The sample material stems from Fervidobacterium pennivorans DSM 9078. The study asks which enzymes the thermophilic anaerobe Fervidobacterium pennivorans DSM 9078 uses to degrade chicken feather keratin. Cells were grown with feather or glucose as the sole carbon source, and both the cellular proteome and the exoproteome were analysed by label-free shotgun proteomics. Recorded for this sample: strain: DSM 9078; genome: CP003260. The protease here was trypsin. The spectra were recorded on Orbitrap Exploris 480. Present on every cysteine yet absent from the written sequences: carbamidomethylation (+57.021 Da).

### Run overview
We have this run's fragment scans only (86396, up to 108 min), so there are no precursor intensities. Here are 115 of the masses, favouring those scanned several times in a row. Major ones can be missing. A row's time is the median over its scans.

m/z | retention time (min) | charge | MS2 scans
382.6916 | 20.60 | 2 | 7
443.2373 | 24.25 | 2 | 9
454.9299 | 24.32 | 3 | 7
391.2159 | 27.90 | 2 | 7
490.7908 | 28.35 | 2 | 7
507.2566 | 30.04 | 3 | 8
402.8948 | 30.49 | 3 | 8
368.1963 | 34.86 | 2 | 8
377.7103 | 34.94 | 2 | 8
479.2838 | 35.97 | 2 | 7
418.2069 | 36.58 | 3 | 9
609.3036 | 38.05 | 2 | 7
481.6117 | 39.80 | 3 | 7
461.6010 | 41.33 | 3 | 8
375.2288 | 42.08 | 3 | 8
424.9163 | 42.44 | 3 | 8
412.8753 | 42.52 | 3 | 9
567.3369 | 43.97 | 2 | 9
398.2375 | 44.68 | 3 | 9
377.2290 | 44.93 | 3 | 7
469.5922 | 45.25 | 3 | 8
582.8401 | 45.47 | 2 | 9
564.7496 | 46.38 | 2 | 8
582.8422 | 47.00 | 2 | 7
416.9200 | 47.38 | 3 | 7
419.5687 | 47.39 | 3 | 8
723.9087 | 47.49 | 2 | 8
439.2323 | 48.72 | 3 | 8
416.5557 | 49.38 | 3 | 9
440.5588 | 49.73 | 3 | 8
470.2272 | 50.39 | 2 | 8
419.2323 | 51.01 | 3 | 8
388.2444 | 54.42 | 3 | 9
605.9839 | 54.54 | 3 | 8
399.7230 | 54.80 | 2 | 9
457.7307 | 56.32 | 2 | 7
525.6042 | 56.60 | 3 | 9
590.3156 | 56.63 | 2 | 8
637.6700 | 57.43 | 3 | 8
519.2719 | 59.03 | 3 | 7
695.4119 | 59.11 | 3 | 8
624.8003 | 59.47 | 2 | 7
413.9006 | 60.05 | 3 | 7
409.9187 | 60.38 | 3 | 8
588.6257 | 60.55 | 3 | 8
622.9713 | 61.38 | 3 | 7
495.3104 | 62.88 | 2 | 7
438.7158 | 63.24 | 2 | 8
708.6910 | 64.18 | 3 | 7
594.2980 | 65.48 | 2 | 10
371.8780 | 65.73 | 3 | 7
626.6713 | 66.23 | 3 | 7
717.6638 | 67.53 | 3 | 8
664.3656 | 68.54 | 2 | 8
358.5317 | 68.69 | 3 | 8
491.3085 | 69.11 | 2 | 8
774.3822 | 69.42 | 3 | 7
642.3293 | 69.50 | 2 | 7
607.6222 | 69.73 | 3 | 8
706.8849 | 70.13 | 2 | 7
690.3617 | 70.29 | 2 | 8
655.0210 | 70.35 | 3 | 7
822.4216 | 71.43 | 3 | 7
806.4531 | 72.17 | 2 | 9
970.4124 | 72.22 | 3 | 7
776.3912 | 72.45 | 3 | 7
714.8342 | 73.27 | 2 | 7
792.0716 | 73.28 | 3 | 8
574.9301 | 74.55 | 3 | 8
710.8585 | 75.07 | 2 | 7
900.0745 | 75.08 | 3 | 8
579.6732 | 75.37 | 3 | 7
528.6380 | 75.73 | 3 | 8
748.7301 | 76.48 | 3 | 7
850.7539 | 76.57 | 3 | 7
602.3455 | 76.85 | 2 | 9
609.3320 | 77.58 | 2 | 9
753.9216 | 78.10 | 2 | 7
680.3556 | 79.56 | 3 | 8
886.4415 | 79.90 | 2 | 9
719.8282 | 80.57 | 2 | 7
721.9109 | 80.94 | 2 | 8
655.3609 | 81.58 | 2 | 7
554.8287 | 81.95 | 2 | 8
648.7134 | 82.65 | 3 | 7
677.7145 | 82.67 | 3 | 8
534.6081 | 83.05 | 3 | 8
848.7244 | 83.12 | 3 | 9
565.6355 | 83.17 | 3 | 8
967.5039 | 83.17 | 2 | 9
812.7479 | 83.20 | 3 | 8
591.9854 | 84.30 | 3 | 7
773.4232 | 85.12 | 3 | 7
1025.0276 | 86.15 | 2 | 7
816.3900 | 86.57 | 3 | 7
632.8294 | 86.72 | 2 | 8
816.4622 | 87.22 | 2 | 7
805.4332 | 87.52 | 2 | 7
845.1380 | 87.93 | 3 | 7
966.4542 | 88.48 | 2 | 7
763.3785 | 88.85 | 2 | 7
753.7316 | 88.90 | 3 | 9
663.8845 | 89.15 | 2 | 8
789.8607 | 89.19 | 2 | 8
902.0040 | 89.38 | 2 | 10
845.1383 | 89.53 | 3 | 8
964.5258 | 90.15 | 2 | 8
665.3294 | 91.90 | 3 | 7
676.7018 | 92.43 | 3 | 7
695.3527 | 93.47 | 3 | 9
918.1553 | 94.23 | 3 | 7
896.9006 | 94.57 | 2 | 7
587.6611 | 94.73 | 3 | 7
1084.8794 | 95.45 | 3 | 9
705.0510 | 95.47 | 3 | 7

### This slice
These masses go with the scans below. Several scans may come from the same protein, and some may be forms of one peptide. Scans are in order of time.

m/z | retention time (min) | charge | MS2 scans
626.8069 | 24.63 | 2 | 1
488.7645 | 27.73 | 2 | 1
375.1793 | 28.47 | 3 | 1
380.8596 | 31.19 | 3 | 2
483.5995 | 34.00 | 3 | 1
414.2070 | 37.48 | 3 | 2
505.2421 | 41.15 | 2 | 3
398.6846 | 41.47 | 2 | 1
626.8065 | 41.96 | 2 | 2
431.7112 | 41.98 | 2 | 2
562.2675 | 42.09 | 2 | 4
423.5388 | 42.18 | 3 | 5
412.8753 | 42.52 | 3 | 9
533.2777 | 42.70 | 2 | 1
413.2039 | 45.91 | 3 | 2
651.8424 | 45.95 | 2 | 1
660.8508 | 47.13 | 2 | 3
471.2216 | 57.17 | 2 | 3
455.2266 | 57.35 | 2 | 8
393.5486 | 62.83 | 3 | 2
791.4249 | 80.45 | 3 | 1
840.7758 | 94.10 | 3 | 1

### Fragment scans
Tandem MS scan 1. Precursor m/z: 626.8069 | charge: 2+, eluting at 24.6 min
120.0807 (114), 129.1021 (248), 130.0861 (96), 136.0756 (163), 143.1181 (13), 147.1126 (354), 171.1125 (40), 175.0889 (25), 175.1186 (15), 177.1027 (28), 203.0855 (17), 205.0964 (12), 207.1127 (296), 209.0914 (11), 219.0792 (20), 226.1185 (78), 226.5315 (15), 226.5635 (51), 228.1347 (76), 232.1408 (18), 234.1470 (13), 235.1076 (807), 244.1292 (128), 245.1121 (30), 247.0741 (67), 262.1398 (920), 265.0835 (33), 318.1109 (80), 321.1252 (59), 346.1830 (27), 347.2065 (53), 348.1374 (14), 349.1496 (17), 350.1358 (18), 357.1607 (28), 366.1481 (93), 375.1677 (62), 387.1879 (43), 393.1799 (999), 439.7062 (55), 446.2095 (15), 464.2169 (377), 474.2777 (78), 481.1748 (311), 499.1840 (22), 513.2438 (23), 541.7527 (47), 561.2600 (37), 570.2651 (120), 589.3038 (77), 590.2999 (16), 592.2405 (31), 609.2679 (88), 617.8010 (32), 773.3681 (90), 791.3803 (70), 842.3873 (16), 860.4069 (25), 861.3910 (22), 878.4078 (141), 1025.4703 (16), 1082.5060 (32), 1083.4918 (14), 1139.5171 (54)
Call: LGGFSW[+15.9949]DKNGR
Conf.: 0.90
Interpreted peaks: 878.4078 (y7); 570.2651 (y10^2); 120.0807 (imm F); 773.3681 (y6-H2O); 474.2777 (y4); 589.3038 (y5); 228.1347 (b3); 791.3803 (y6); 439.7062 (y7^2); 1139.5171 (y10); 541.7527 (y9^2); 387.1879 (y6-H2O^2); 171.1125 (b2); 561.2600 (y10-H2O^2); 617.8010 (parent-H2O^2); 1082.5060 (y9); 346.1830 (y3); 860.4069 (y7-H2O); 513.2438 (y8^2); 861.3910 (y7-NH3); 232.1408 (y2); 1025.4703 (y8); 175.1186 (y1); 143.1181 (a2)

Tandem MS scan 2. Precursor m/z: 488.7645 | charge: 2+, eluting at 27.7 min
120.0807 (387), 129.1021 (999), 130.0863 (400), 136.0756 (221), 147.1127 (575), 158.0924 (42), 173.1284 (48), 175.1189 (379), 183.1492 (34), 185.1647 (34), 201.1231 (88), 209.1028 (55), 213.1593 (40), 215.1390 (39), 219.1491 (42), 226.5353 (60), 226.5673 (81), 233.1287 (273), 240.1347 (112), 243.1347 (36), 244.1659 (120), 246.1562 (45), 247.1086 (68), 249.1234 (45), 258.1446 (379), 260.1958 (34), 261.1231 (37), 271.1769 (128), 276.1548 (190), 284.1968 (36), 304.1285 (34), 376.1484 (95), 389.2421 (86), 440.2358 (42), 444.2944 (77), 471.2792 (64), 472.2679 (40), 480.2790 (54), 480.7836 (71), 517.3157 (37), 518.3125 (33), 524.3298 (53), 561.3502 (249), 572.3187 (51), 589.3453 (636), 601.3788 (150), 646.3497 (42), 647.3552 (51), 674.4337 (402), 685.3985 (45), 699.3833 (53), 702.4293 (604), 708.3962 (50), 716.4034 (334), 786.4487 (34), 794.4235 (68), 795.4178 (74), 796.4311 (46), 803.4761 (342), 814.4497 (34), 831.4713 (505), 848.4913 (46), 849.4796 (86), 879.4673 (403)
Call: PYDLNKAR
Conf.: 0.98
Interpreted peaks: 879.4673 (y7); 175.1189 (y1); 716.4034 (y6); 233.1287 (a2); 136.0756 (imm Y); 601.3788 (y5); 376.1484 (b3); 699.3833 (y6-NH3); 246.1562 (y2); 158.0924 (y1-NH3); 440.2358 (y7^2); 261.1231 (b2)

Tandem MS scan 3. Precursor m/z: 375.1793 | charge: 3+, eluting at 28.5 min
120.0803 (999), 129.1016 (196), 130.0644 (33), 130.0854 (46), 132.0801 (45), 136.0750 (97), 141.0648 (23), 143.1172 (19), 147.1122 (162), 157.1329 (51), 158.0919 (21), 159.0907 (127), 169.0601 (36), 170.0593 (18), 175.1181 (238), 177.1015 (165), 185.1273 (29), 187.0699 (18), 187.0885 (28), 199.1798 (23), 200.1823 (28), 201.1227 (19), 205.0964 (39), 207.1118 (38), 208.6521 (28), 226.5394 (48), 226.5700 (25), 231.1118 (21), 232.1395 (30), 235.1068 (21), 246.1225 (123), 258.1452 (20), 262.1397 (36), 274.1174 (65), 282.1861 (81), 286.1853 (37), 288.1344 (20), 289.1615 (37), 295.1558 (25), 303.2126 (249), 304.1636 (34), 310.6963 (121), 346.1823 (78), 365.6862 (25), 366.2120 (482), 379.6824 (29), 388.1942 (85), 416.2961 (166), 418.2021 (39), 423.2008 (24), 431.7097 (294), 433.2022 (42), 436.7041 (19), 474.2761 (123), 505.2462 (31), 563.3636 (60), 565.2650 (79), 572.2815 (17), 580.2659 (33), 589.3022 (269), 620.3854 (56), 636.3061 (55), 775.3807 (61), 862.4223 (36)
Relative to scan 1, the neutral mass is about 129.08 Da lighter. Shared peaks include scan 1's y1, y2, y3, y4 and y5.
Call: GGFSWDKNGR
Conf.: 0.99
Interpreted peaks: 120.0803 (imm F); 431.7097 (y7^2); 589.3022 (y5); 175.1181 (y1); 177.1015 (int(GF-CO)); 159.0907 (imm W); 246.1225 (int(SW-CO)); 474.2761 (y4); 388.1942 (y6^2); 346.1823 (y3); 274.1174 (int(SW)); 775.3807 (y6); 205.0964 (int(GF)); 207.1118 (int(FS-CO)); 505.2462 (y8^2); 232.1395 (y2); 379.6824 (y6-NH3^2); 295.1558 (y5^2); 423.2008 (y7-NH3^2); 235.1068 (int(FS)); 158.0919 (y1-NH3); 572.2815 (y5-NH3)

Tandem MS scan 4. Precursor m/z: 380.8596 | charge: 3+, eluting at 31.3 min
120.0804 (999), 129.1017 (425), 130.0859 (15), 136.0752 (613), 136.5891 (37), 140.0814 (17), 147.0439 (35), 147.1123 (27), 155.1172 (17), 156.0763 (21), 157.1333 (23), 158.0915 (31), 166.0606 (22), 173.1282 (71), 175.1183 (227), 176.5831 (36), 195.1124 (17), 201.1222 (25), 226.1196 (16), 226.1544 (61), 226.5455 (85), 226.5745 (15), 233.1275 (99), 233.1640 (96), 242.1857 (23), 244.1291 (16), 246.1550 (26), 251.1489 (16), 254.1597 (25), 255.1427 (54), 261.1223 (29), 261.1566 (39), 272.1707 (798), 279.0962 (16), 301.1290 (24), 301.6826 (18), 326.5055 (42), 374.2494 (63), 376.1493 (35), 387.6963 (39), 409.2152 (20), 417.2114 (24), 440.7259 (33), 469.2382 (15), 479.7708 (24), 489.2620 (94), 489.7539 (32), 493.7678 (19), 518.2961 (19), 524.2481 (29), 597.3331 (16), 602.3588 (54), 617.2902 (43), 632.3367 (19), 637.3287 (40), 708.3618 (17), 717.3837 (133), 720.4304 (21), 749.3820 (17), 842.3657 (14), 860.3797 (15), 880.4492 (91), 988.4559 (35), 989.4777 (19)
Against scan 2, the neutral mass is about 164.04 Da heavier. Shared peaks include that scan's y1 and y2. Shifted by that mass: scan 2's y6 to 880.4492 (y7 here).
Call: YPYDLN[+0.9840]KAR
Conf.: 0.98
Interpreted peaks: 136.0752 (imm Y); 175.1183 (y1); 717.3837 (y6); 233.1275 (a2); 880.4492 (y7); 374.2494 (y3); 602.3588 (y5); 326.5055 (y8^3); 376.1493 (int(PYD)); 440.7259 (y7^2); 158.0915 (y1-NH3); 261.1223 (b2); 246.1550 (y2); 301.6826 (y5^2)

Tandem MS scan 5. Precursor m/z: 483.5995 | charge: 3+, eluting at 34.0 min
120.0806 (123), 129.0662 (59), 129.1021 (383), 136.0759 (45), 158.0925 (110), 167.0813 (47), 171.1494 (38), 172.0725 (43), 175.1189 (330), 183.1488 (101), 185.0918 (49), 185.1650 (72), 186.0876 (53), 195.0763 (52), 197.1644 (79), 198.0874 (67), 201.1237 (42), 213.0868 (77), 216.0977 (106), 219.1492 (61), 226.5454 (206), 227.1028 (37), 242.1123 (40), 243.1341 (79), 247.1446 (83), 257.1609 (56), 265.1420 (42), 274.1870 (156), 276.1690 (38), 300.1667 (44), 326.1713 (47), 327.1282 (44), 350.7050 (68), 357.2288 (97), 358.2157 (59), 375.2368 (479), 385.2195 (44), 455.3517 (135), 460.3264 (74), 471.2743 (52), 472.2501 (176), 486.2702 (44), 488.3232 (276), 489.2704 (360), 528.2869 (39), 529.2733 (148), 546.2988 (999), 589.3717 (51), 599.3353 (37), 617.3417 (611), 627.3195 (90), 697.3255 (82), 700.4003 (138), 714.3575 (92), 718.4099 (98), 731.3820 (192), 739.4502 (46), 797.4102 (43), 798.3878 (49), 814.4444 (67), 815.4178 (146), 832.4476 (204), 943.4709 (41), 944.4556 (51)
Call: KFVIETNAGNTVR
Conf.: 0.99
Interpreted peaks: 546.2988 (y5); 617.3417 (y6); 375.2368 (b3); 489.2704 (y4); 175.1189 (y1); 488.3232 (b4); 832.4476 (b7); 731.3820 (y7); 472.2501 (y4-NH3); 274.1870 (y2); 529.2733 (y5-NH3); 815.4178 (b7-NH3); 700.4003 (b6-H2O); 120.0806 (imm F); 158.0925 (y1-NH3); 216.0977 (int(TN)); 718.4099 (b6); 357.2288 (b3-H2O); 714.3575 (y7-NH3); 247.1446 (int(FV)); 243.1341 (int(IE)); 460.3264 (a4); 350.7050 (b6-H2O^2); 198.0874 (int(TN-H2O)); 814.4444 (b7-H2O); 219.1492 (int(FV-CO)); 358.2157 (b3-NH3); 129.0662 (int(AG)); 257.1609 (y2-NH3); 186.0876 (int(NA)); 471.2743 (y4-H2O); 944.4556 (y9-NH3); 300.1667 (y6-H2O^2); 172.0725 (int(GN)); 265.1420 (y5-NH3^2); 201.1237 (int(TV)); 943.4709 (b9-NH3); 528.2869 (y5-H2O); 276.1690 (b2); 599.3353 (y6-H2O)

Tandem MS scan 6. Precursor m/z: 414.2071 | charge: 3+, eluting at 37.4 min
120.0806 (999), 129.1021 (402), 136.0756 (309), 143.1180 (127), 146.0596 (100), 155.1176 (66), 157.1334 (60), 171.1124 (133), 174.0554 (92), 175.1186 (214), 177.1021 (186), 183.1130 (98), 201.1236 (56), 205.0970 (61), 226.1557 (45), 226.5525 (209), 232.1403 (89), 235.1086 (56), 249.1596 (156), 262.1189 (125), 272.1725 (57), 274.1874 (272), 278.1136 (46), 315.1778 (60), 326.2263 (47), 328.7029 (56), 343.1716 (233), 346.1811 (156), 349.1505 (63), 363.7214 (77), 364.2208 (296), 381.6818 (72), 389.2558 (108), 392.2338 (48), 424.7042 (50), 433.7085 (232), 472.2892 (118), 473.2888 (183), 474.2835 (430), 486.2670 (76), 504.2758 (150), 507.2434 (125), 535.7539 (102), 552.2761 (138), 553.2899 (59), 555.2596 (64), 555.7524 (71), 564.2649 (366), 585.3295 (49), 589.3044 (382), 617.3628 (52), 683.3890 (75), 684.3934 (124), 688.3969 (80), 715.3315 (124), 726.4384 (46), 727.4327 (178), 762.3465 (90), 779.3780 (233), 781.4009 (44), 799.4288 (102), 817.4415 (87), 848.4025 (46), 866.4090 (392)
Relative to scan 1, this peptide measures about 12.00 Da lighter. The peaks in common include that scan's b2, y1, y2, y3 and y5. Moved by the same mass, divided by the ion's charge: scan 1's y6 to 779.3780, y7 to 866.4090, y7^2 to 433.7085, y8^2 to 507.2434, y9^2 to 535.7539.
Call: LGGFSW[+3.9949]DKNGR
Conf.: 0.90
Interpreted peaks: 120.0806 (imm F); 866.4090 (y7); 589.3044 (y5); 564.2649 (y10^2); 779.3780 (y6); 433.7085 (y7^2); 175.1186 (y1); 177.1021 (int(GF-CO)); 346.1811 (y3); 171.1124 (b2); 143.1180 (a2); 262.1189 (int(GGF)); 507.2434 (y8^2); 535.7539 (y9^2); 762.3465 (y6-NH3); 232.1403 (y2); 381.6818 (y6-NH3^2); 555.7524 (y10-NH3^2); 555.2596 (y10-H2O^2); 349.1505 (int(GGFS)); 205.0970 (int(GF)); 235.1086 (int(FS)); 424.7042 (y7-H2O^2); 848.4025 (y7-H2O); 278.1136 (int(SW[+3.9949]))

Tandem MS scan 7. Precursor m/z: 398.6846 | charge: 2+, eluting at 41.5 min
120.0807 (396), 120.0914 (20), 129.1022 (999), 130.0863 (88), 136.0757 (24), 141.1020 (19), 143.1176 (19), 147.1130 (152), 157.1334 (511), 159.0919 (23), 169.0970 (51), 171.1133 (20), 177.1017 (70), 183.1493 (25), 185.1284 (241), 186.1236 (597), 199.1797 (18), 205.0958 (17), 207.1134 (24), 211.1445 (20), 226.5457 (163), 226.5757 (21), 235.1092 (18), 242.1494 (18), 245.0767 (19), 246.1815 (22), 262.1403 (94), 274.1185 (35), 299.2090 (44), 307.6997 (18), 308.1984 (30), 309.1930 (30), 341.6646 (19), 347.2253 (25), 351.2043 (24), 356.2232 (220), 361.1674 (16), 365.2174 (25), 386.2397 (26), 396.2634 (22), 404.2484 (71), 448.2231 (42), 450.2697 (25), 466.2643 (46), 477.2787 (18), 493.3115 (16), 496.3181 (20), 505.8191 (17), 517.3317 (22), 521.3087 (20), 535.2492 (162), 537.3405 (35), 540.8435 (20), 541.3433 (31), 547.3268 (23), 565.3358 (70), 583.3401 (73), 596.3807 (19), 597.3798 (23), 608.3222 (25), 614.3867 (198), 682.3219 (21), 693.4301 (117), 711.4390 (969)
Compared with scan 3, this peptide measures about 327.16 Da lighter. Moved by the same mass, divided by the ion's charge: that scan's y4 to 147.1130 (y1 here), y5 to 262.1403 (y2 here), y6 to 448.2231 (y3 here), y8^2 to 341.6646 (y5^2 here).
Call: GGFSWDK
Conf.: 0.85
Interpreted peaks: 129.1022 (y1-H2O); 120.0807 (imm F); 535.2492 (y4); 147.1130 (y1); 262.1403 (y2); 130.0863 (y1-NH3); 448.2231 (y3); 159.0919 (imm W); 682.3219 (y5); 341.6646 (y5^2); 361.1674 (y6-H2O^2)

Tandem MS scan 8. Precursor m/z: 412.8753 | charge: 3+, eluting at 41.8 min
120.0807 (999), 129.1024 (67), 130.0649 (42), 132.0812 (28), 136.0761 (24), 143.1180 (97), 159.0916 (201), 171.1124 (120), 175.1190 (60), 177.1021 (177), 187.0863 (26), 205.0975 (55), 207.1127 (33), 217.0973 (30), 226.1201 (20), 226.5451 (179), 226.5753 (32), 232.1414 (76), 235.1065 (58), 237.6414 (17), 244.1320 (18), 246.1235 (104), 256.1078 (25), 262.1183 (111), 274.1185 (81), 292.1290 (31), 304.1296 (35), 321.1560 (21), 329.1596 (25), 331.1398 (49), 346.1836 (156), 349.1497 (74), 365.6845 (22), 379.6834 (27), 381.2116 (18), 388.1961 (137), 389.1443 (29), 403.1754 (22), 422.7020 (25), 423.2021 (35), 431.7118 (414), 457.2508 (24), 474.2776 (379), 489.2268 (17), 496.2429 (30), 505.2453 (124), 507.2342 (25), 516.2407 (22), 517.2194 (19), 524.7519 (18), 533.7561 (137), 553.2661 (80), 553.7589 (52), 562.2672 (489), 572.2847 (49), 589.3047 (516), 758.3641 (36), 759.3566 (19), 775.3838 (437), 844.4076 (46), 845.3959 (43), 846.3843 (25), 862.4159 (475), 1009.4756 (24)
Compared with scan 6, the neutral mass is about 4.00 Da lighter. Recurring here: that scan's b2, y1, y2, y3 and y5. Shifted by that mass, divided by the ion's charge: scan 6's y6 to 775.3838, y7 to 862.4159, y7^2 to 431.7118, y8^2 to 505.2453, y9^2 to 533.7561.
Call: LGGFSWDKNGR
Conf.: 0.99
Interpreted peaks: 120.0807 (imm F); 589.3047 (y5); 562.2672 (y10^2); 862.4159 (y7); 775.3838 (y6); 431.7118 (y7^2); 474.2776 (y4); 159.0916 (imm W); 177.1021 (int(GF-CO)); 346.1836 (y3); 533.7561 (y9^2); 388.1961 (y6^2); 505.2453 (y8^2); 171.1124 (b2); 262.1183 (int(GGF)); 246.1235 (int(SW-CO)); 143.1180 (a2); 274.1185 (int(SW)); 553.2661 (y10-H2O^2); 232.1414 (y2); 349.1497 (int(GGFS)); 175.1190 (y1); 235.1065 (int(FS)); 205.0975 (int(GF)); 553.7589 (y10-NH3^2); 844.4076 (y7-H2O); 845.3959 (y7-NH3); 758.3641 (y6-NH3); 423.2021 (y7-NH3^2); 207.1127 (int(FS-CO)); 292.1290 (int(GFS)); 217.0973 (int(FS-H2O)); 496.2429 (y8-H2O^2); 389.1443 (int(SWD)); 379.6834 (y6-NH3^2); 422.7020 (y7-H2O^2); 256.1078 (int(SW-H2O)); 329.1596 (y3-NH3); 457.2508 (y4-NH3); 1009.4756 (y8); 524.7519 (y9-H2O^2); 237.6414 (y4^2)

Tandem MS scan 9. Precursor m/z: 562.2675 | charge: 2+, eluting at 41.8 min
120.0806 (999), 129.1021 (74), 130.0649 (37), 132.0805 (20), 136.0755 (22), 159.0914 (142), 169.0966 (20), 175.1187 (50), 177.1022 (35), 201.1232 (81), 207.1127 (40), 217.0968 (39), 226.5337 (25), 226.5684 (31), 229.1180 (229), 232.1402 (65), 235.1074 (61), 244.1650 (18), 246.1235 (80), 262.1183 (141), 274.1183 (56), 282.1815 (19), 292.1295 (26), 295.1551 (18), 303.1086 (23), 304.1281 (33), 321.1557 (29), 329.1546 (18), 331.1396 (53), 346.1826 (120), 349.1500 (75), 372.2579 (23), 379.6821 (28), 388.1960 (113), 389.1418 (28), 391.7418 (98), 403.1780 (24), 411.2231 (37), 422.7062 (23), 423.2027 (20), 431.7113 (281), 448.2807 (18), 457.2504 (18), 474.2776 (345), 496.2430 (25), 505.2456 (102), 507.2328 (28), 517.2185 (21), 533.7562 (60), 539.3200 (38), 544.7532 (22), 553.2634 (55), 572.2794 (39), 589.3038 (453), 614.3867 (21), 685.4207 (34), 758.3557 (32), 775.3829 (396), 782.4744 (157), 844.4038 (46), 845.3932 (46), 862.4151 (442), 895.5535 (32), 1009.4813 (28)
The same neutral mass as scan 3, in a different charge state, but 13 min later. Shared peaks include scan 3's y3, y4, y5, y5^2, y6, y6^2, y7^2 and y8^2.
Call: GGFSWDKNGR
Conf.: 0.99
Interpreted peaks: 120.0806 (imm F); 589.3038 (y5); 862.4151 (y7); 775.3829 (y6); 474.2776 (y4); 431.7113 (y7^2); 159.0914 (imm W); 262.1183 (b3); 346.1826 (y3); 388.1960 (y6^2); 505.2456 (y8^2); 246.1235 (int(SW-CO)); 349.1500 (b4); 232.1402 (y2); 235.1074 (int(FS)); 533.7562 (y9^2); 274.1183 (int(SW)); 553.2634 (parent-H2O^2); 331.1396 (b4-H2O); 175.1187 (y1); 845.3932 (y7-NH3); 844.4038 (y7-H2O); 207.1127 (int(FS-CO)); 572.2794 (y5-NH3); 217.0968 (int(FS-H2O)); 758.3557 (y6-NH3); 321.1557 (a4); 379.6821 (y6-NH3^2); 389.1418 (int(SWD)); 1009.4813 (y8); 292.1295 (int(GFS)); 496.2430 (y8-H2O^2); 422.7062 (y7-H2O^2); 517.2185 (b5-H2O); 423.2027 (y7-NH3^2); 295.1551 (y5^2); 329.1546 (y3-NH3); 457.2504 (y4-NH3)

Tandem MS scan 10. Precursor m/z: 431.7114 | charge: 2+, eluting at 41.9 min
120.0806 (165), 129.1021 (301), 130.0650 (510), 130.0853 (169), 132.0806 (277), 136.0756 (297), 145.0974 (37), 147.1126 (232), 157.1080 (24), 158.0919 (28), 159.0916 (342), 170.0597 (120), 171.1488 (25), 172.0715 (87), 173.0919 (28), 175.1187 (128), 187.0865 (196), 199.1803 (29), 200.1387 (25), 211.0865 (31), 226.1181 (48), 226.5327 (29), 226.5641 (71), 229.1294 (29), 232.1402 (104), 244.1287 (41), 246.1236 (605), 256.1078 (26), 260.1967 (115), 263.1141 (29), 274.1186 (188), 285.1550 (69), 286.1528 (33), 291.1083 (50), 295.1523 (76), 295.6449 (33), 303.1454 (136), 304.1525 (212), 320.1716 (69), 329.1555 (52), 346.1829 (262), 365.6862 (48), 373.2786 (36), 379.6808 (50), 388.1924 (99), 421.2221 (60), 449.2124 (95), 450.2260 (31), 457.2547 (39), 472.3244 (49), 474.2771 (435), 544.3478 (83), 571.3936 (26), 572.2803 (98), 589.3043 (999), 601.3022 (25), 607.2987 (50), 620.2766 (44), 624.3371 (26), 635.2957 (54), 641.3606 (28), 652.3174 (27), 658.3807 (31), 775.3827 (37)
Against scan 3, the neutral mass is about 261.11 Da lighter. Shared peaks include scan 3's y1, y2, y3, y4, y5, y5^2, y6 and y6^2.
Call: SWDKNGR
Conf.: 0.99
Interpreted peaks: 589.3043 (y5); 246.1236 (a2); 474.2771 (y4); 159.0916 (imm W); 346.1829 (y3); 274.1186 (b2); 175.1187 (y1); 232.1402 (y2); 388.1924 (y6^2); 572.2803 (y5-NH3); 172.0715 (int(NG)); 295.1523 (y5^2); 329.1555 (y3-NH3); 379.6808 (y6-NH3^2); 244.1287 (int(DK)); 457.2547 (y4-NH3); 775.3827 (y6); 286.1528 (y5-H2O^2); 229.1294 (y4-NH3^2); 158.0919 (y1-NH3); 256.1078 (b2-H2O); 157.1080 (y1-H2O)

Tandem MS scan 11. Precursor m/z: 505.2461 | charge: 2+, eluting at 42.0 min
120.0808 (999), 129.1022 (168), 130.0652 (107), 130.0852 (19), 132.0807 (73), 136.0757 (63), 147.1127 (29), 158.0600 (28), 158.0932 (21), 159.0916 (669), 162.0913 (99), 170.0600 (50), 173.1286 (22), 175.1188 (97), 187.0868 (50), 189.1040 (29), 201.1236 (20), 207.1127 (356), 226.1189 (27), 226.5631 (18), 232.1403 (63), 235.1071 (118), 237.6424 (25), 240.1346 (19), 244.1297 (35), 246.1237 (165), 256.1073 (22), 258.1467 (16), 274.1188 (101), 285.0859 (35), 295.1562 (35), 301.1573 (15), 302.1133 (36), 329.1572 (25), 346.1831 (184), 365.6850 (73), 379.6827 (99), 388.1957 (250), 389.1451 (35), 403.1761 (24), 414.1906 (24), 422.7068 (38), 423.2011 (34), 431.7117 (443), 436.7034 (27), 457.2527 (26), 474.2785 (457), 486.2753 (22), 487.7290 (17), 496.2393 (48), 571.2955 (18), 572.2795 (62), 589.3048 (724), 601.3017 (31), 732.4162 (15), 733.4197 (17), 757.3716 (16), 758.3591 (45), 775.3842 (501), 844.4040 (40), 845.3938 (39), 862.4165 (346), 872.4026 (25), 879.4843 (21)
Against scan 3, the neutral mass is about 114.04 Da lighter. The peaks in common include that scan's y2, y3, y4, y5, y5^2, y6, y6^2 and y7^2.
Call: FSWDKNGR
Conf.: 0.99
Interpreted peaks: 120.0808 (imm F); 589.3048 (y5); 159.0916 (imm W); 775.3842 (y6); 474.2785 (y4); 431.7117 (y7^2); 207.1127 (a2); 862.4165 (y7); 388.1957 (y6^2); 346.1831 (y3); 246.1237 (int(SW-CO)); 235.1071 (b2); 274.1188 (int(SW)); 379.6827 (y6-NH3^2); 175.1188 (y1); 232.1403 (y2); 572.2795 (y5-NH3); 496.2393 (parent-H2O^2); 758.3591 (y6-NH3); 844.4040 (y7-H2O); 845.3938 (y7-NH3); 422.7068 (y7-H2O^2); 302.1133 (int(WD)); 244.1297 (int(DK)); 295.1562 (y5^2); 389.1451 (int(SWD)); 423.2011 (y7-NH3^2); 457.2527 (y4-NH3); 329.1572 (y3-NH3); 237.6424 (y4^2); 403.1761 (b3-H2O); 256.1073 (int(SW-H2O)); 158.0932 (y1-NH3); 571.2955 (y5-H2O); 757.3716 (y6-H2O)

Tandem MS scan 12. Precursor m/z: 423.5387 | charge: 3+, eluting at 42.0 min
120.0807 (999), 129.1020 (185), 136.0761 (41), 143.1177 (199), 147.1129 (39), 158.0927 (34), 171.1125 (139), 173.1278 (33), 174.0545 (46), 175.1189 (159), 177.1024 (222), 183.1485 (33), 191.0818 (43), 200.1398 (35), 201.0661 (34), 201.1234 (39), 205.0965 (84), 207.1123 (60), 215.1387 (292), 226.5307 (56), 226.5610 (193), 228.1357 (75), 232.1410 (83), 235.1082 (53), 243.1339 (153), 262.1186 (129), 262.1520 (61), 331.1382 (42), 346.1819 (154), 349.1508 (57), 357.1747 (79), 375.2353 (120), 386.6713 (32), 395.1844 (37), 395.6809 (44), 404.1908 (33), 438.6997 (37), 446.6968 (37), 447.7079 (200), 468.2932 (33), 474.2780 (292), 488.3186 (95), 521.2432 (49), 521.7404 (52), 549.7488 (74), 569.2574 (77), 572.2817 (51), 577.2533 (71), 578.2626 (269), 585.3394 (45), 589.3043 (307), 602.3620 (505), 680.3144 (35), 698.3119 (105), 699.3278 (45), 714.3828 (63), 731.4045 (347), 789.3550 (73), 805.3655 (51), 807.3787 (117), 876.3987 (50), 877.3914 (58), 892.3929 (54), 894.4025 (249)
Compared with scan 8, this peptide measures about 31.99 Da heavier. The peaks in common include that scan's b2, y1, y2, y3, y4 and y5. Moved by the same mass, divided by the ion's charge: scan 8's y6 to 807.3787, y6^2 to 404.1908, y7 to 894.4025, y7^2 to 447.7079, y8^2 to 521.2432.
Call: LGGFSW[+31.9898]DKNGR
Conf.: 0.90
Interpreted peaks: 120.0807 (imm F); 589.3043 (y5); 474.2780 (y4); 578.2626 (y10^2); 894.4025 (y7); 177.1024 (int(GF-CO)); 447.7079 (y7^2); 143.1177 (a2); 175.1189 (y1); 346.1819 (y3); 171.1125 (b2); 262.1186 (int(GGF)); 807.3787 (y6); 205.0965 (int(GF)); 232.1410 (y2); 569.2574 (y10-H2O^2); 228.1357 (b3); 549.7488 (y9^2); 789.3550 (y6-H2O); 207.1123 (int(FS-CO)); 877.3914 (y7-NH3); 349.1508 (int(GGFS)); 235.1082 (int(FS)); 521.7404 (y8^2+i); 572.2817 (y5-NH3); 876.3987 (y7-H2O); 521.2432 (y8^2); 395.6809 (y6-NH3^2); 438.6997 (y7-H2O^2); 395.1844 (y6-H2O^2); 680.3144 (b6); 200.1398 (a3); 158.0927 (y1-NH3); 404.1908 (y6^2)

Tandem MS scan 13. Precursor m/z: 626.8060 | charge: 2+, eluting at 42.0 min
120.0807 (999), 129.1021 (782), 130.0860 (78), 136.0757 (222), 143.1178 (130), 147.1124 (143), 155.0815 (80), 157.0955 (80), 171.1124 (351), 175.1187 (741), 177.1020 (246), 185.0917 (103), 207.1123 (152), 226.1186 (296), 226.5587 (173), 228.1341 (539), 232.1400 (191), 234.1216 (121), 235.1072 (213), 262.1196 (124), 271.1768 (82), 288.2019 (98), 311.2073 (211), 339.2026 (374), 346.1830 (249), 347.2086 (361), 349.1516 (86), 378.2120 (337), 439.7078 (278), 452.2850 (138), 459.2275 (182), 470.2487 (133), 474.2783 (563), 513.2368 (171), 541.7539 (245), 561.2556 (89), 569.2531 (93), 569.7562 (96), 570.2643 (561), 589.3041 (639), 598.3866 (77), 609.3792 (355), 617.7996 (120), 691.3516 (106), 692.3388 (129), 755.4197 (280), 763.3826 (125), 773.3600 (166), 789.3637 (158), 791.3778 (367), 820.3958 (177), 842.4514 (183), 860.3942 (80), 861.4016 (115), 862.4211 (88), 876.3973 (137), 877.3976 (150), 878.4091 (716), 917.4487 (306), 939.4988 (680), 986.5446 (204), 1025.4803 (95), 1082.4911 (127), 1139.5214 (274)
Same precursor as scan 1, but 17 min later. Shared peaks include that scan's y6, y7, y7^2, y8, y9, y9^2, y10 and y10^2.
Call: LGGFSW[+15.9949]DKNGR
Conf.: 0.90
Interpreted peaks: 120.0807 (imm F); 175.1187 (y1); 878.4091 (y7); 589.3041 (y5); 474.2783 (y4); 570.2643 (y10^2); 228.1341 (b3); 791.3778 (y6); 171.1124 (b2); 439.7078 (y7^2); 1139.5214 (y10); 346.1830 (y3); 541.7539 (y9^2); 235.1072 (int(FS)); 232.1400 (y2); 773.3600 (y6-H2O); 207.1123 (int(FS-CO)); 143.1178 (a2); 1082.4911 (y9); 262.1196 (int(GGF)); 617.7996 (parent-H2O^2); 1025.4803 (y8); 561.2556 (y10-H2O^2); 349.1516 (int(GGFS)); 860.3942 (y7-H2O)

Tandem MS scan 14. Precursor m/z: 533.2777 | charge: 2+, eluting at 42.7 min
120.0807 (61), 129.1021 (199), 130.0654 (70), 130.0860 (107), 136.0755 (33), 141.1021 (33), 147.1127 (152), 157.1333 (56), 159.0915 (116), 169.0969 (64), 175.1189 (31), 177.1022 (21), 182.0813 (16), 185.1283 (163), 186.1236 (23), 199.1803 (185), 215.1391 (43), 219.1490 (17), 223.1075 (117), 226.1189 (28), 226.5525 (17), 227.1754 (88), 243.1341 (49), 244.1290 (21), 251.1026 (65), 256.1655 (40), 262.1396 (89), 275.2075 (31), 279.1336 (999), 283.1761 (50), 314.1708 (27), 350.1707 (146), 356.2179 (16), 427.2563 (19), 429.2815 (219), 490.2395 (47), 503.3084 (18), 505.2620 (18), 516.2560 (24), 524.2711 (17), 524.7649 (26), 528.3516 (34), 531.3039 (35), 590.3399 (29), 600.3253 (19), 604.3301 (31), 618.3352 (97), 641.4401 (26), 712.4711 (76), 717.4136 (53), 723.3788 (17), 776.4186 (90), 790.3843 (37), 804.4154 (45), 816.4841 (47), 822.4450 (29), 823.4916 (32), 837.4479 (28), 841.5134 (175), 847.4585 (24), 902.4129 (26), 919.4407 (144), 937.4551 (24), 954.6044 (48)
Call: RLGGFSWDK
Conf.: 0.99
Interpreted peaks: 129.1021 (y1-H2O); 147.1127 (y1); 919.4407 (b8); 159.0915 (imm W); 130.0860 (y1-NH3); 618.3352 (b6); 776.4186 (a7); 262.1396 (y2); 120.0807 (imm F); 804.4154 (b7); 531.3039 (b5); 590.3399 (a6); 902.4129 (b8-NH3); 524.7649 (parent-NH3^2); 244.1290 (y2-H2O); 600.3253 (b6-H2O); 503.3084 (a5); 524.2711 (parent-H2O^2)

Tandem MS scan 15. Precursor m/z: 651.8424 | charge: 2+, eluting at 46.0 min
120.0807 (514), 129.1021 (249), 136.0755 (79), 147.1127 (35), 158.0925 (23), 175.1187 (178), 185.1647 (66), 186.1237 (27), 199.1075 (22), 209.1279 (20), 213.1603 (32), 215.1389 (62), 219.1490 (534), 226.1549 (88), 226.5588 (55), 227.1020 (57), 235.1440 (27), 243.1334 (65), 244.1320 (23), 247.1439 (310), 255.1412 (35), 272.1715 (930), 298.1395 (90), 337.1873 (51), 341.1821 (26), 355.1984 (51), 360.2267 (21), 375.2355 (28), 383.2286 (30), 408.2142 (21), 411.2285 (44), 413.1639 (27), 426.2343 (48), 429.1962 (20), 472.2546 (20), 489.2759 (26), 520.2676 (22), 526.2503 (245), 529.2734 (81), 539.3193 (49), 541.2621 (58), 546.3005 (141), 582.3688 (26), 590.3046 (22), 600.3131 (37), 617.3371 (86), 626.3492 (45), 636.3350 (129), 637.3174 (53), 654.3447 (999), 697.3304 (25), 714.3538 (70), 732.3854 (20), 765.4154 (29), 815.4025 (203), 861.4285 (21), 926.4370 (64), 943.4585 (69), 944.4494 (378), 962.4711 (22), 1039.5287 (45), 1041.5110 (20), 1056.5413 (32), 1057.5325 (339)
Compared with scan 5, the neutral mass is about 146.11 Da lighter. Shared peaks include scan 5's y1, y4, y5 and y6.
Call: FVIE[-18.0106]TNAGNTVR
Conf.: 0.75
Alternatives: FVIET[-18.0106]NAGNTVR, 0.15
Localization is not certain.
Interpreted peaks under the best match: 219.1490 (a2); 120.0807 (imm F); 247.1439 (b2); 815.4025 (y8-NH3); 175.1187 (y1); 546.3005 (y5); 617.3371 (y6); 529.2734 (y5-NH3); 714.3538 (y7-NH3); 943.4585 (y9); 926.4370 (y9-NH3); 600.3131 (y6-NH3); 1056.5413 (y10); 375.2355 (y3); 489.2759 (y4); 158.0925 (y1-NH3); 520.2676 (y10-NH3^2); 360.2267 (b3); 472.2546 (y4-NH3)

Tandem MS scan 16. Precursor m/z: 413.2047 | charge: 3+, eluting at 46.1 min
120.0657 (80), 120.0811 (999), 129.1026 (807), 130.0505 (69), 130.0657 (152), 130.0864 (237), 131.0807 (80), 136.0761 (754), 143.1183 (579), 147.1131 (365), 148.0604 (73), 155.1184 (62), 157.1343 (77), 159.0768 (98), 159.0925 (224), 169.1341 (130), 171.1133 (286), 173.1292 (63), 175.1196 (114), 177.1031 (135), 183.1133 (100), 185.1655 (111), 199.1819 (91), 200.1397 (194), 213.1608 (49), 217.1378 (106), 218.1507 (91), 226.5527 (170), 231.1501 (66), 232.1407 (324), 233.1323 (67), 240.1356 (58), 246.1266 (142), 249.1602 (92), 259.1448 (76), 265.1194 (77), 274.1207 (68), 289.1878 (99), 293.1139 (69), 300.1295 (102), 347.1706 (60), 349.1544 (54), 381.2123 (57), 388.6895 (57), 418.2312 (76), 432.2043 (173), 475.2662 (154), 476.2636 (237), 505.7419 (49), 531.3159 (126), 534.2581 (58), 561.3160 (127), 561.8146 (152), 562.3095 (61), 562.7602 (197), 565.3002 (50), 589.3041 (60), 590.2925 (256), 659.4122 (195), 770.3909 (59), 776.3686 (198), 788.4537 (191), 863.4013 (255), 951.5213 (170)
Relative to scan 8, this peptide measures about 0.99 Da heavier. The peaks in common include scan 8's b2, y1 and y2. Shifted by that mass, divided by the ion's charge: scan 8's y3 to 347.1706, y4 to 475.2662, y5 to 590.2925, y6 to 776.3686, y6^2 to 388.6895.
Call: LGGFSWDKN[+0.9840]GR
Conf.: 0.99
Interpreted peaks: 120.0811 (imm F); 143.1183 (a2); 232.1407 (y2); 171.1133 (b2); 590.2925 (y5); 863.4013 (y7); 159.0925 (imm W); 776.3686 (y6); 562.7602 (y10^2); 200.1397 (a3); 432.2043 (y7^2); 475.2662 (y4); 175.1196 (y1); 347.1706 (y3); 534.2581 (y9^2); 388.6895 (y6^2); 349.1544 (int(GGFS)); 505.7419 (y8^2)

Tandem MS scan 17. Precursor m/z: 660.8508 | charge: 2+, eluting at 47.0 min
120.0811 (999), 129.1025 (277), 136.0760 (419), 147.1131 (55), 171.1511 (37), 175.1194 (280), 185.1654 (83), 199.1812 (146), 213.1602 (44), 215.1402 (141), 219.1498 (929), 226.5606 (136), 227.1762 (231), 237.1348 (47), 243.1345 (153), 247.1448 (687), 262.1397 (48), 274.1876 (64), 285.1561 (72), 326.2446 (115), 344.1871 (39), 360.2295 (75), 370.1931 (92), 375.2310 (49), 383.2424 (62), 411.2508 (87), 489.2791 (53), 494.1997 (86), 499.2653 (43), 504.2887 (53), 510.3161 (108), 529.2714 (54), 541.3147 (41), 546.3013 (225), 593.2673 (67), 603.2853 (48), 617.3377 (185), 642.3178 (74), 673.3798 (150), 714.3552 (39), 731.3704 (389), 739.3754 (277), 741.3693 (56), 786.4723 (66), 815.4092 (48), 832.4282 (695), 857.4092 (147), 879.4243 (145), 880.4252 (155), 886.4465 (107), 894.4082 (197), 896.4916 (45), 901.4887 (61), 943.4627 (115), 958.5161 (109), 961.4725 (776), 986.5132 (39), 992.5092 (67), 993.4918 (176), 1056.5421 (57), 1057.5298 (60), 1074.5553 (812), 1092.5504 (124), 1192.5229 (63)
Relative to scan 5, the neutral mass is about 128.09 Da lighter. Recurring here: that scan's y1, y2, y5 and y6. Shifted by that mass: that scan's b3 to 247.1448 (b2 here), b4 to 360.2295 (b3 here).
Call: FVIETNAGNTVR
Conf.: 0.99
Interpreted peaks: 120.0811 (imm F); 219.1498 (a2); 1074.5553 (y10); 961.4725 (y9); 832.4282 (b8); 247.1448 (b2); 175.1194 (y1); 546.3013 (y5); 617.3377 (y6); 243.1345 (int(IE)); 215.1402 (int(IE-CO)); 943.4627 (y9-H2O); 185.1654 (int(VI-CO)); 360.2295 (b3); 274.1876 (y2); 1057.5298 (y10-NH3); 1056.5421 (y10-H2O); 529.2714 (y5-NH3); 213.1602 (int(VI)); 714.3552 (y7-NH3)
Likely also present: IKSGGTGYDIVFPSGDHVK (3+), giving 147.1131 (y1); 383.2424 (y3); 642.3178 (y6); 739.3754 (y7); 879.4243 (b9); 886.4465 (y8); 992.5092 (b10)

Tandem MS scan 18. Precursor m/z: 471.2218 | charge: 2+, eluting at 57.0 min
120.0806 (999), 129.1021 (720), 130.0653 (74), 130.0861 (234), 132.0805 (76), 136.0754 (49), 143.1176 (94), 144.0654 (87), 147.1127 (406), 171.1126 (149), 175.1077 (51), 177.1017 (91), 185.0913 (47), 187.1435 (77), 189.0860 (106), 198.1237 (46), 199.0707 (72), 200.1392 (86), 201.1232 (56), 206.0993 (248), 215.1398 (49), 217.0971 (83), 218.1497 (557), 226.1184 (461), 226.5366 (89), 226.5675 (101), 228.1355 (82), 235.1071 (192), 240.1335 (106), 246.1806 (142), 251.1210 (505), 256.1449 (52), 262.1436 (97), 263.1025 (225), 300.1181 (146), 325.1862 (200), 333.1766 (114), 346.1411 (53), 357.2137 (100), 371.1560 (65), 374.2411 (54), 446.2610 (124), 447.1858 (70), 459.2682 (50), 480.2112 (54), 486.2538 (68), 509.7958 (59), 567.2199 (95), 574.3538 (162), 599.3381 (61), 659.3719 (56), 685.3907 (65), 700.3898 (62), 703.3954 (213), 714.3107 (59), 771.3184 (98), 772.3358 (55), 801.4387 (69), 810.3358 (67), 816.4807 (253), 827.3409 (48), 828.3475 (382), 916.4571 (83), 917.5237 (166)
Relative to scan 12, the neutral mass is about 327.17 Da lighter. Shared peaks include scan 12's b2 and b3. Moved by the same mass: that scan's y4 to 147.1127 (y1 here), y5 to 262.1436 (y2 here), y6 to 480.2112 (y3 here).
Call: LGGFSW[+31.9898]DK
Conf.: 0.90
Interpreted peaks: 120.0806 (imm F); 129.1021 (y1-H2O); 147.1127 (y1); 828.3475 (y7); 130.0861 (y1-NH3); 171.1126 (b2); 771.3184 (y6); 262.1436 (y2); 143.1176 (a2); 200.1392 (a3); 228.1355 (b3); 810.3358 (y7-H2O); 714.3107 (y5); 480.2112 (y3)

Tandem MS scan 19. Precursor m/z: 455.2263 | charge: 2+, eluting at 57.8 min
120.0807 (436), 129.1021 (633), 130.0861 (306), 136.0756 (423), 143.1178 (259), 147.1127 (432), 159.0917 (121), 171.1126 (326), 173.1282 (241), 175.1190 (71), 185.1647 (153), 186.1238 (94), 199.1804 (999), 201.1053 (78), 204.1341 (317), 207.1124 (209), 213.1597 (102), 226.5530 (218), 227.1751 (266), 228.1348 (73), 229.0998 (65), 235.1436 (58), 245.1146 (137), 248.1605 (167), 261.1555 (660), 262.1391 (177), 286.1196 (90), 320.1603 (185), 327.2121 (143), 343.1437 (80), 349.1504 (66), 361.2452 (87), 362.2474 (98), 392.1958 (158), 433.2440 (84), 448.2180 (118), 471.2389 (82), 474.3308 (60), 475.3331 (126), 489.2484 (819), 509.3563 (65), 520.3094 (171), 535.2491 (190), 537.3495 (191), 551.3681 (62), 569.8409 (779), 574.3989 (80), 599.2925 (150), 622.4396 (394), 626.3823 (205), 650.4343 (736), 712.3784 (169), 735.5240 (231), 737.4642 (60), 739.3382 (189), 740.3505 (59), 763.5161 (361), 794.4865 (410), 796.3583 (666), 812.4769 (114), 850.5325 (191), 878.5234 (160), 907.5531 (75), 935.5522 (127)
Relative to scan 18, this peptide measures about 31.99 Da lighter. The peaks in common include that scan's b2, b3, y1 and y2. Shifted by that mass: that scan's y3 to 448.2180, y6 to 739.3382, y7 to 796.3583.
Call: LGGFSWDK
Conf.: 0.99
Interpreted peaks: 796.3583 (y7); 129.1021 (y1-H2O); 120.0807 (imm F); 147.1127 (y1); 171.1126 (b2); 130.0861 (y1-NH3); 143.1178 (a2); 535.2491 (y4); 739.3382 (y6); 262.1391 (y2); 245.1146 (y2-NH3); 159.0917 (imm W); 448.2180 (y3); 228.1348 (b3); 349.1504 (int(GGFS))
Likely also present: IIVARPLIPMGGK (3+), giving 204.1341 (y2); 227.1751 (b2); 261.1555 (y3); 392.1958 (y4); 489.2484 (y5); 650.4343 (b6); 763.5161 (b7)

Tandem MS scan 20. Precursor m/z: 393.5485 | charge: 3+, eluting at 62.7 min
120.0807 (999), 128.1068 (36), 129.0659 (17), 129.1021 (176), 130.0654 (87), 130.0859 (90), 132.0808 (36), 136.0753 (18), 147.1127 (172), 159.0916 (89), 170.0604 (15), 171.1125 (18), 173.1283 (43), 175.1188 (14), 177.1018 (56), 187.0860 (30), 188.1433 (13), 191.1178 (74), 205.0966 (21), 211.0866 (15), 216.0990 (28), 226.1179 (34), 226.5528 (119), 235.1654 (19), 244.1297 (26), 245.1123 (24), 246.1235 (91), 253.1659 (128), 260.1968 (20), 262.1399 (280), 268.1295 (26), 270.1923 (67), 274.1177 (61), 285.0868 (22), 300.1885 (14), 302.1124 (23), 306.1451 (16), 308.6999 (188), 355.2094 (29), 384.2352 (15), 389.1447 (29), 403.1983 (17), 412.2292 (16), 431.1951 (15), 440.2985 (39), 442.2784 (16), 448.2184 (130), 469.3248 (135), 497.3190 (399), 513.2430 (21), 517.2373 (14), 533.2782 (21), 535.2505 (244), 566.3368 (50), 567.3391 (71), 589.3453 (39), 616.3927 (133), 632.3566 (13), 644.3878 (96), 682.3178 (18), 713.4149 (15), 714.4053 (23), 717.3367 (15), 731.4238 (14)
Against scan 14, this peptide measures about 113.08 Da heavier. The peaks in common include that scan's y1 and y2. Shifted by that mass: scan 14's b5 to 644.3878 (b6 here), b6 to 731.4238 (b7 here).
Call: LRLGGFSWDK
Conf.: 0.99
Interpreted peaks: 120.0807 (imm F); 497.3190 (b5); 262.1399 (y2); 535.2505 (y4); 129.1021 (y1-H2O); 147.1127 (y1); 469.3248 (a5); 616.3927 (a6); 448.2184 (y3); 253.1659 (b2-NH3); 644.3878 (b6); 246.1235 (int(SW-CO)); 130.0859 (y1-NH3); 159.0916 (imm W); 270.1923 (b2); 274.1177 (int(SW)); 177.1018 (int(GF-CO)); 440.2985 (b4); 389.1447 (int(SWD)); 216.0990 (y3-NH3^2); 244.1297 (y2-H2O); 268.1295 (y4^2); 245.1123 (y2-NH3); 302.1124 (int(WD)); 205.0966 (int(GF)); 533.2782 (y9^2); 171.1125 (int(LG)); 682.3178 (y5); 384.2352 (int(RLGG)); 713.4149 (b7-H2O); 431.1951 (y3-NH3); 517.2373 (y4-H2O); 731.4238 (b7)

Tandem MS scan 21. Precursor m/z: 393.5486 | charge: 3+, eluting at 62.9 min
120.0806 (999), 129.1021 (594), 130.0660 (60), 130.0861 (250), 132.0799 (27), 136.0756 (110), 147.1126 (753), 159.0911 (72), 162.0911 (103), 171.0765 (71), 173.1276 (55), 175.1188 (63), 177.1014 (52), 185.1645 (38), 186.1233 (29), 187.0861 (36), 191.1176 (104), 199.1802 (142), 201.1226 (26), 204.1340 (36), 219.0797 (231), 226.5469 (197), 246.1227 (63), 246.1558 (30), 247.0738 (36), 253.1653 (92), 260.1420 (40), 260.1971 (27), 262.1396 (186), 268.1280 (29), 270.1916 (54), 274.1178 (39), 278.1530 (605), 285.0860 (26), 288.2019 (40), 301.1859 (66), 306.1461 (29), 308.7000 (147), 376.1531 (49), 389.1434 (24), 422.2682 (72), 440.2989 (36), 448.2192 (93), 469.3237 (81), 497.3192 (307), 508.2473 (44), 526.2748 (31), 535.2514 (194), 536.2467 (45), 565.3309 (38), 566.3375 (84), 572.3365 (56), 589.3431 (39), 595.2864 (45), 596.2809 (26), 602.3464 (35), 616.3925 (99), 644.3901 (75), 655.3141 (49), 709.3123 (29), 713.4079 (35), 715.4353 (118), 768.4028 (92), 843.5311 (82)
The same precursor as scan 20 and at about the same time. The peaks in common include that scan's b4, b5, b6, y1, y2, y3, y4 and y4^2.
Call: LRLGGFSWDK
Conf.: 0.99
Interpreted peaks: 120.0806 (imm F); 147.1126 (y1); 129.1021 (y1-H2O); 497.3192 (b5); 130.0861 (y1-NH3); 535.2514 (y4); 262.1396 (y2); 616.3925 (a6); 448.2192 (y3); 253.1653 (b2-NH3); 469.3237 (a5); 644.3901 (b6); 159.0911 (imm W); 246.1227 (int(SW-CO)); 270.1916 (b2); 274.1178 (int(SW)); 440.2989 (b4); 713.4079 (b7-H2O); 268.1280 (y4^2); 389.1434 (int(SWD))

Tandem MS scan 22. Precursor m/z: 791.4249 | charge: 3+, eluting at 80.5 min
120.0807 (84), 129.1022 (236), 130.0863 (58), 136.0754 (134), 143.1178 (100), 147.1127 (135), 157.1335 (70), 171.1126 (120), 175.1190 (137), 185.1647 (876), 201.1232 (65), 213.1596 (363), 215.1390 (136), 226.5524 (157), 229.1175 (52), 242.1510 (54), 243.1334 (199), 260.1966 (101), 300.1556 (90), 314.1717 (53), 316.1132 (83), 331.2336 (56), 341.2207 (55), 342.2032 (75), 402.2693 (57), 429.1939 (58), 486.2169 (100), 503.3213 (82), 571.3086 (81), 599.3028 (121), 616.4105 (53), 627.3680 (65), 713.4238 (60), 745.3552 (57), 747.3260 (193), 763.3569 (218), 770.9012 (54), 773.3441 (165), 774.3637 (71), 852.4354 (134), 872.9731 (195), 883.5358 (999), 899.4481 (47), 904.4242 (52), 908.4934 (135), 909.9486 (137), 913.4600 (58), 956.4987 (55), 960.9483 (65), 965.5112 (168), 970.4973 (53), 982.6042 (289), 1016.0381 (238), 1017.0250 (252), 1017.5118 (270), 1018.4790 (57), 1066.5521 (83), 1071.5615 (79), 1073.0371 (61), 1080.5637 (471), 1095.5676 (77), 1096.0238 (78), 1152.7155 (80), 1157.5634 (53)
Call: VIETNAGNTVREGMGNIITAALK
Conf.: 0.99
Interpreted peaks: 883.5358 (y9-NH3); 185.1647 (a2); 1080.5637 (y21^2); 213.1596 (b2); 1016.0381 (y20^2); 129.1022 (y1-H2O); 243.1334 (int(IE)); 872.9731 (y17^2); 965.5112 (y19^2); 215.1390 (int(IT)); 147.1127 (y1); 908.4934 (y18^2); 260.1966 (y2); 503.3213 (y5); 1071.5615 (y21-H2O^2); 342.2032 (b3); 201.1232 (int(TV)); 130.0863 (y1-NH3); 402.2693 (y4); 331.2336 (y3); 956.4987 (y19-H2O^2); 341.2207 (int(NII)); 616.4105 (y6)

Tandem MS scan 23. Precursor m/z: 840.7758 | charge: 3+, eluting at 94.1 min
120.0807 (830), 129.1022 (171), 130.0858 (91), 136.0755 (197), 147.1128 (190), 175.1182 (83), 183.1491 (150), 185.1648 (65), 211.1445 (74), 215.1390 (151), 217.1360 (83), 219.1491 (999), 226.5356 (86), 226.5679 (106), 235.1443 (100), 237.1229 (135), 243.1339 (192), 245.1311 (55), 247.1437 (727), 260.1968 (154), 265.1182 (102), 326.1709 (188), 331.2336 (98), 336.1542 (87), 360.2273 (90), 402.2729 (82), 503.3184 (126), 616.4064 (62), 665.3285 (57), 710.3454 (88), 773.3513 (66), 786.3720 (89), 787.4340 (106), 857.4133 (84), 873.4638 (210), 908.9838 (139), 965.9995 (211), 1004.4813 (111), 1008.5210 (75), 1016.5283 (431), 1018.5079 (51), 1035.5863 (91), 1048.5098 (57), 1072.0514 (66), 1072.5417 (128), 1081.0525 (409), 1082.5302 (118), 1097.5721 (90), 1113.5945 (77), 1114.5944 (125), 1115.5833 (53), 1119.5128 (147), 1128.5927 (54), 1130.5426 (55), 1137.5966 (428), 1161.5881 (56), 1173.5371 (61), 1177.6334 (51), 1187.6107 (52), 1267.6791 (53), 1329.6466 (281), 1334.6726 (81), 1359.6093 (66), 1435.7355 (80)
Compared with scan 22, the neutral mass is about 148.05 Da heavier. Recurring here: scan 22's y1, y2, y3, y4, y5 and y6.
Call: FVIETNAGN[+0.9840]TVREGMGNIITAALK
Conf.: 0.80
Alternatives: FVIETNAGNTVREGMGN[+0.9840]IITAALK, 0.15
Localization is not certain.
Interpreted peaks under the best match: 219.1491 (a2); 120.0807 (imm F); 247.1437 (b2); 1016.5283 (y20^2); 1137.5966 (y22^2); 1081.0525 (y21^2); 965.9995 (y19^2); 873.4638 (y17^2); 243.1339 (int(IE)); 147.1128 (y1); 129.1022 (y1-H2O); 260.1968 (y2); 215.1390 (int(IT)); 908.9838 (y18^2); 1072.5417 (y21-NH3^2); 503.3184 (y5); 787.4340 (y15^2); 331.2336 (y3); 130.0858 (y1-NH3); 360.2273 (b3); 402.2729 (y4); 1072.0514 (y21-H2O^2); 616.4064 (y6); 1048.5098 (b10); 1130.5426 (b11-NH3); 1128.5927 (y22-H2O^2); 1187.6107 (b23^2)

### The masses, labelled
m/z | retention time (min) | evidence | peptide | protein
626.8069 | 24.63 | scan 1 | LGGFSW[+15.9949]DKNGR | ABC-type dipeptide transport system, periplasmic component (H9UEE5)
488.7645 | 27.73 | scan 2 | PYDLNKAR | ABC-type dipeptide transport system, periplasmic component (H9UEE5)
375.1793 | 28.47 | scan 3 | GGFSWDKNGR | ABC-type dipeptide transport system, periplasmic component (H9UEE5)
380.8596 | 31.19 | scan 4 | YPYDLN[+0.9840]KAR | ABC-type dipeptide transport system, periplasmic component (H9UEE5)
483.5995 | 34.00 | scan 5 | KFVIETNAGNTVR | ABC-type dipeptide transport system, periplasmic component (H9UEE5)
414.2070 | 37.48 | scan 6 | LGGFSW[+3.9949]DKNGR | ABC-type dipeptide transport system, periplasmic component (H9UEE5)
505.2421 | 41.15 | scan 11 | FSWDKNGR | ABC-type dipeptide transport system, periplasmic component (H9UEE5)
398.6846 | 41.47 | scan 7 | GGFSWDK | ABC-type dipeptide transport system, periplasmic component (H9UEE5)
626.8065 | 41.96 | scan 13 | LGGFSW[+15.9949]DKNGR | ABC-type dipeptide transport system, periplasmic component (H9UEE5)
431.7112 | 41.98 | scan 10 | SWDKNGR | ABC-type dipeptide transport system, periplasmic component (H9UEE5)
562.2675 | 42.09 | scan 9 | GGFSWDKNGR | ABC-type dipeptide transport system, periplasmic component (H9UEE5)
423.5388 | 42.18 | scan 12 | LGGFSW[+31.9898]DKNGR | ABC-type dipeptide transport system, periplasmic component (H9UEE5)
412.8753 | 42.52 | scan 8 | LGGFSWDKNGR | ABC-type dipeptide transport system, periplasmic component (H9UEE5)
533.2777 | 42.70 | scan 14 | RLGGFSWDK | ABC-type dipeptide transport system, periplasmic component (H9UEE5)
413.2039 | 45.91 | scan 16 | LGGFSWDKN[+0.9840]GR | ABC-type dipeptide transport system, periplasmic component (H9UEE5)
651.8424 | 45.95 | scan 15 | FVIE[-18.0106]TNAGNTVR (site uncertain) | ABC-type dipeptide transport system, periplasmic component (H9UEE5)
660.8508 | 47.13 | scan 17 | FVIETNAGNTVR | ABC-type dipeptide transport system, periplasmic component (H9UEE5)
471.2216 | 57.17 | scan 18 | LGGFSW[+31.9898]DK | ABC-type dipeptide transport system, periplasmic component (H9UEE5)
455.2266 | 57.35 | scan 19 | LGGFSWDK | ABC-type dipeptide transport system, periplasmic component (H9UEE5)
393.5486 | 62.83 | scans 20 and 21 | LRLGGFSWDK | ABC-type dipeptide transport system, periplasmic component (H9UEE5)
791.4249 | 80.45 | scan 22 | VIETNAGNTVREGMGNIITAALK | ABC-type dipeptide transport system, periplasmic component (H9UEE5)
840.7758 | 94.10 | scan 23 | FVIETNAGN[+0.9840]TVREGMGNIITAALK (site uncertain) | ABC-type dipeptide transport system, periplasmic component (H9UEE5)

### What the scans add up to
- Scans 1, 2, 3, 4, 5, 6, 7, 8, 9, 10, 11, 12, 13, 14, 15, 16, 17, 18, 19, 20, 21, 22 and 23: 14 peptides of ABC-type dipeptide transport system, periplasmic component (Ferpe_1837, H9UEE5). These scans cover residues 370-378, 381-393 and 403-427 of its 577 residues.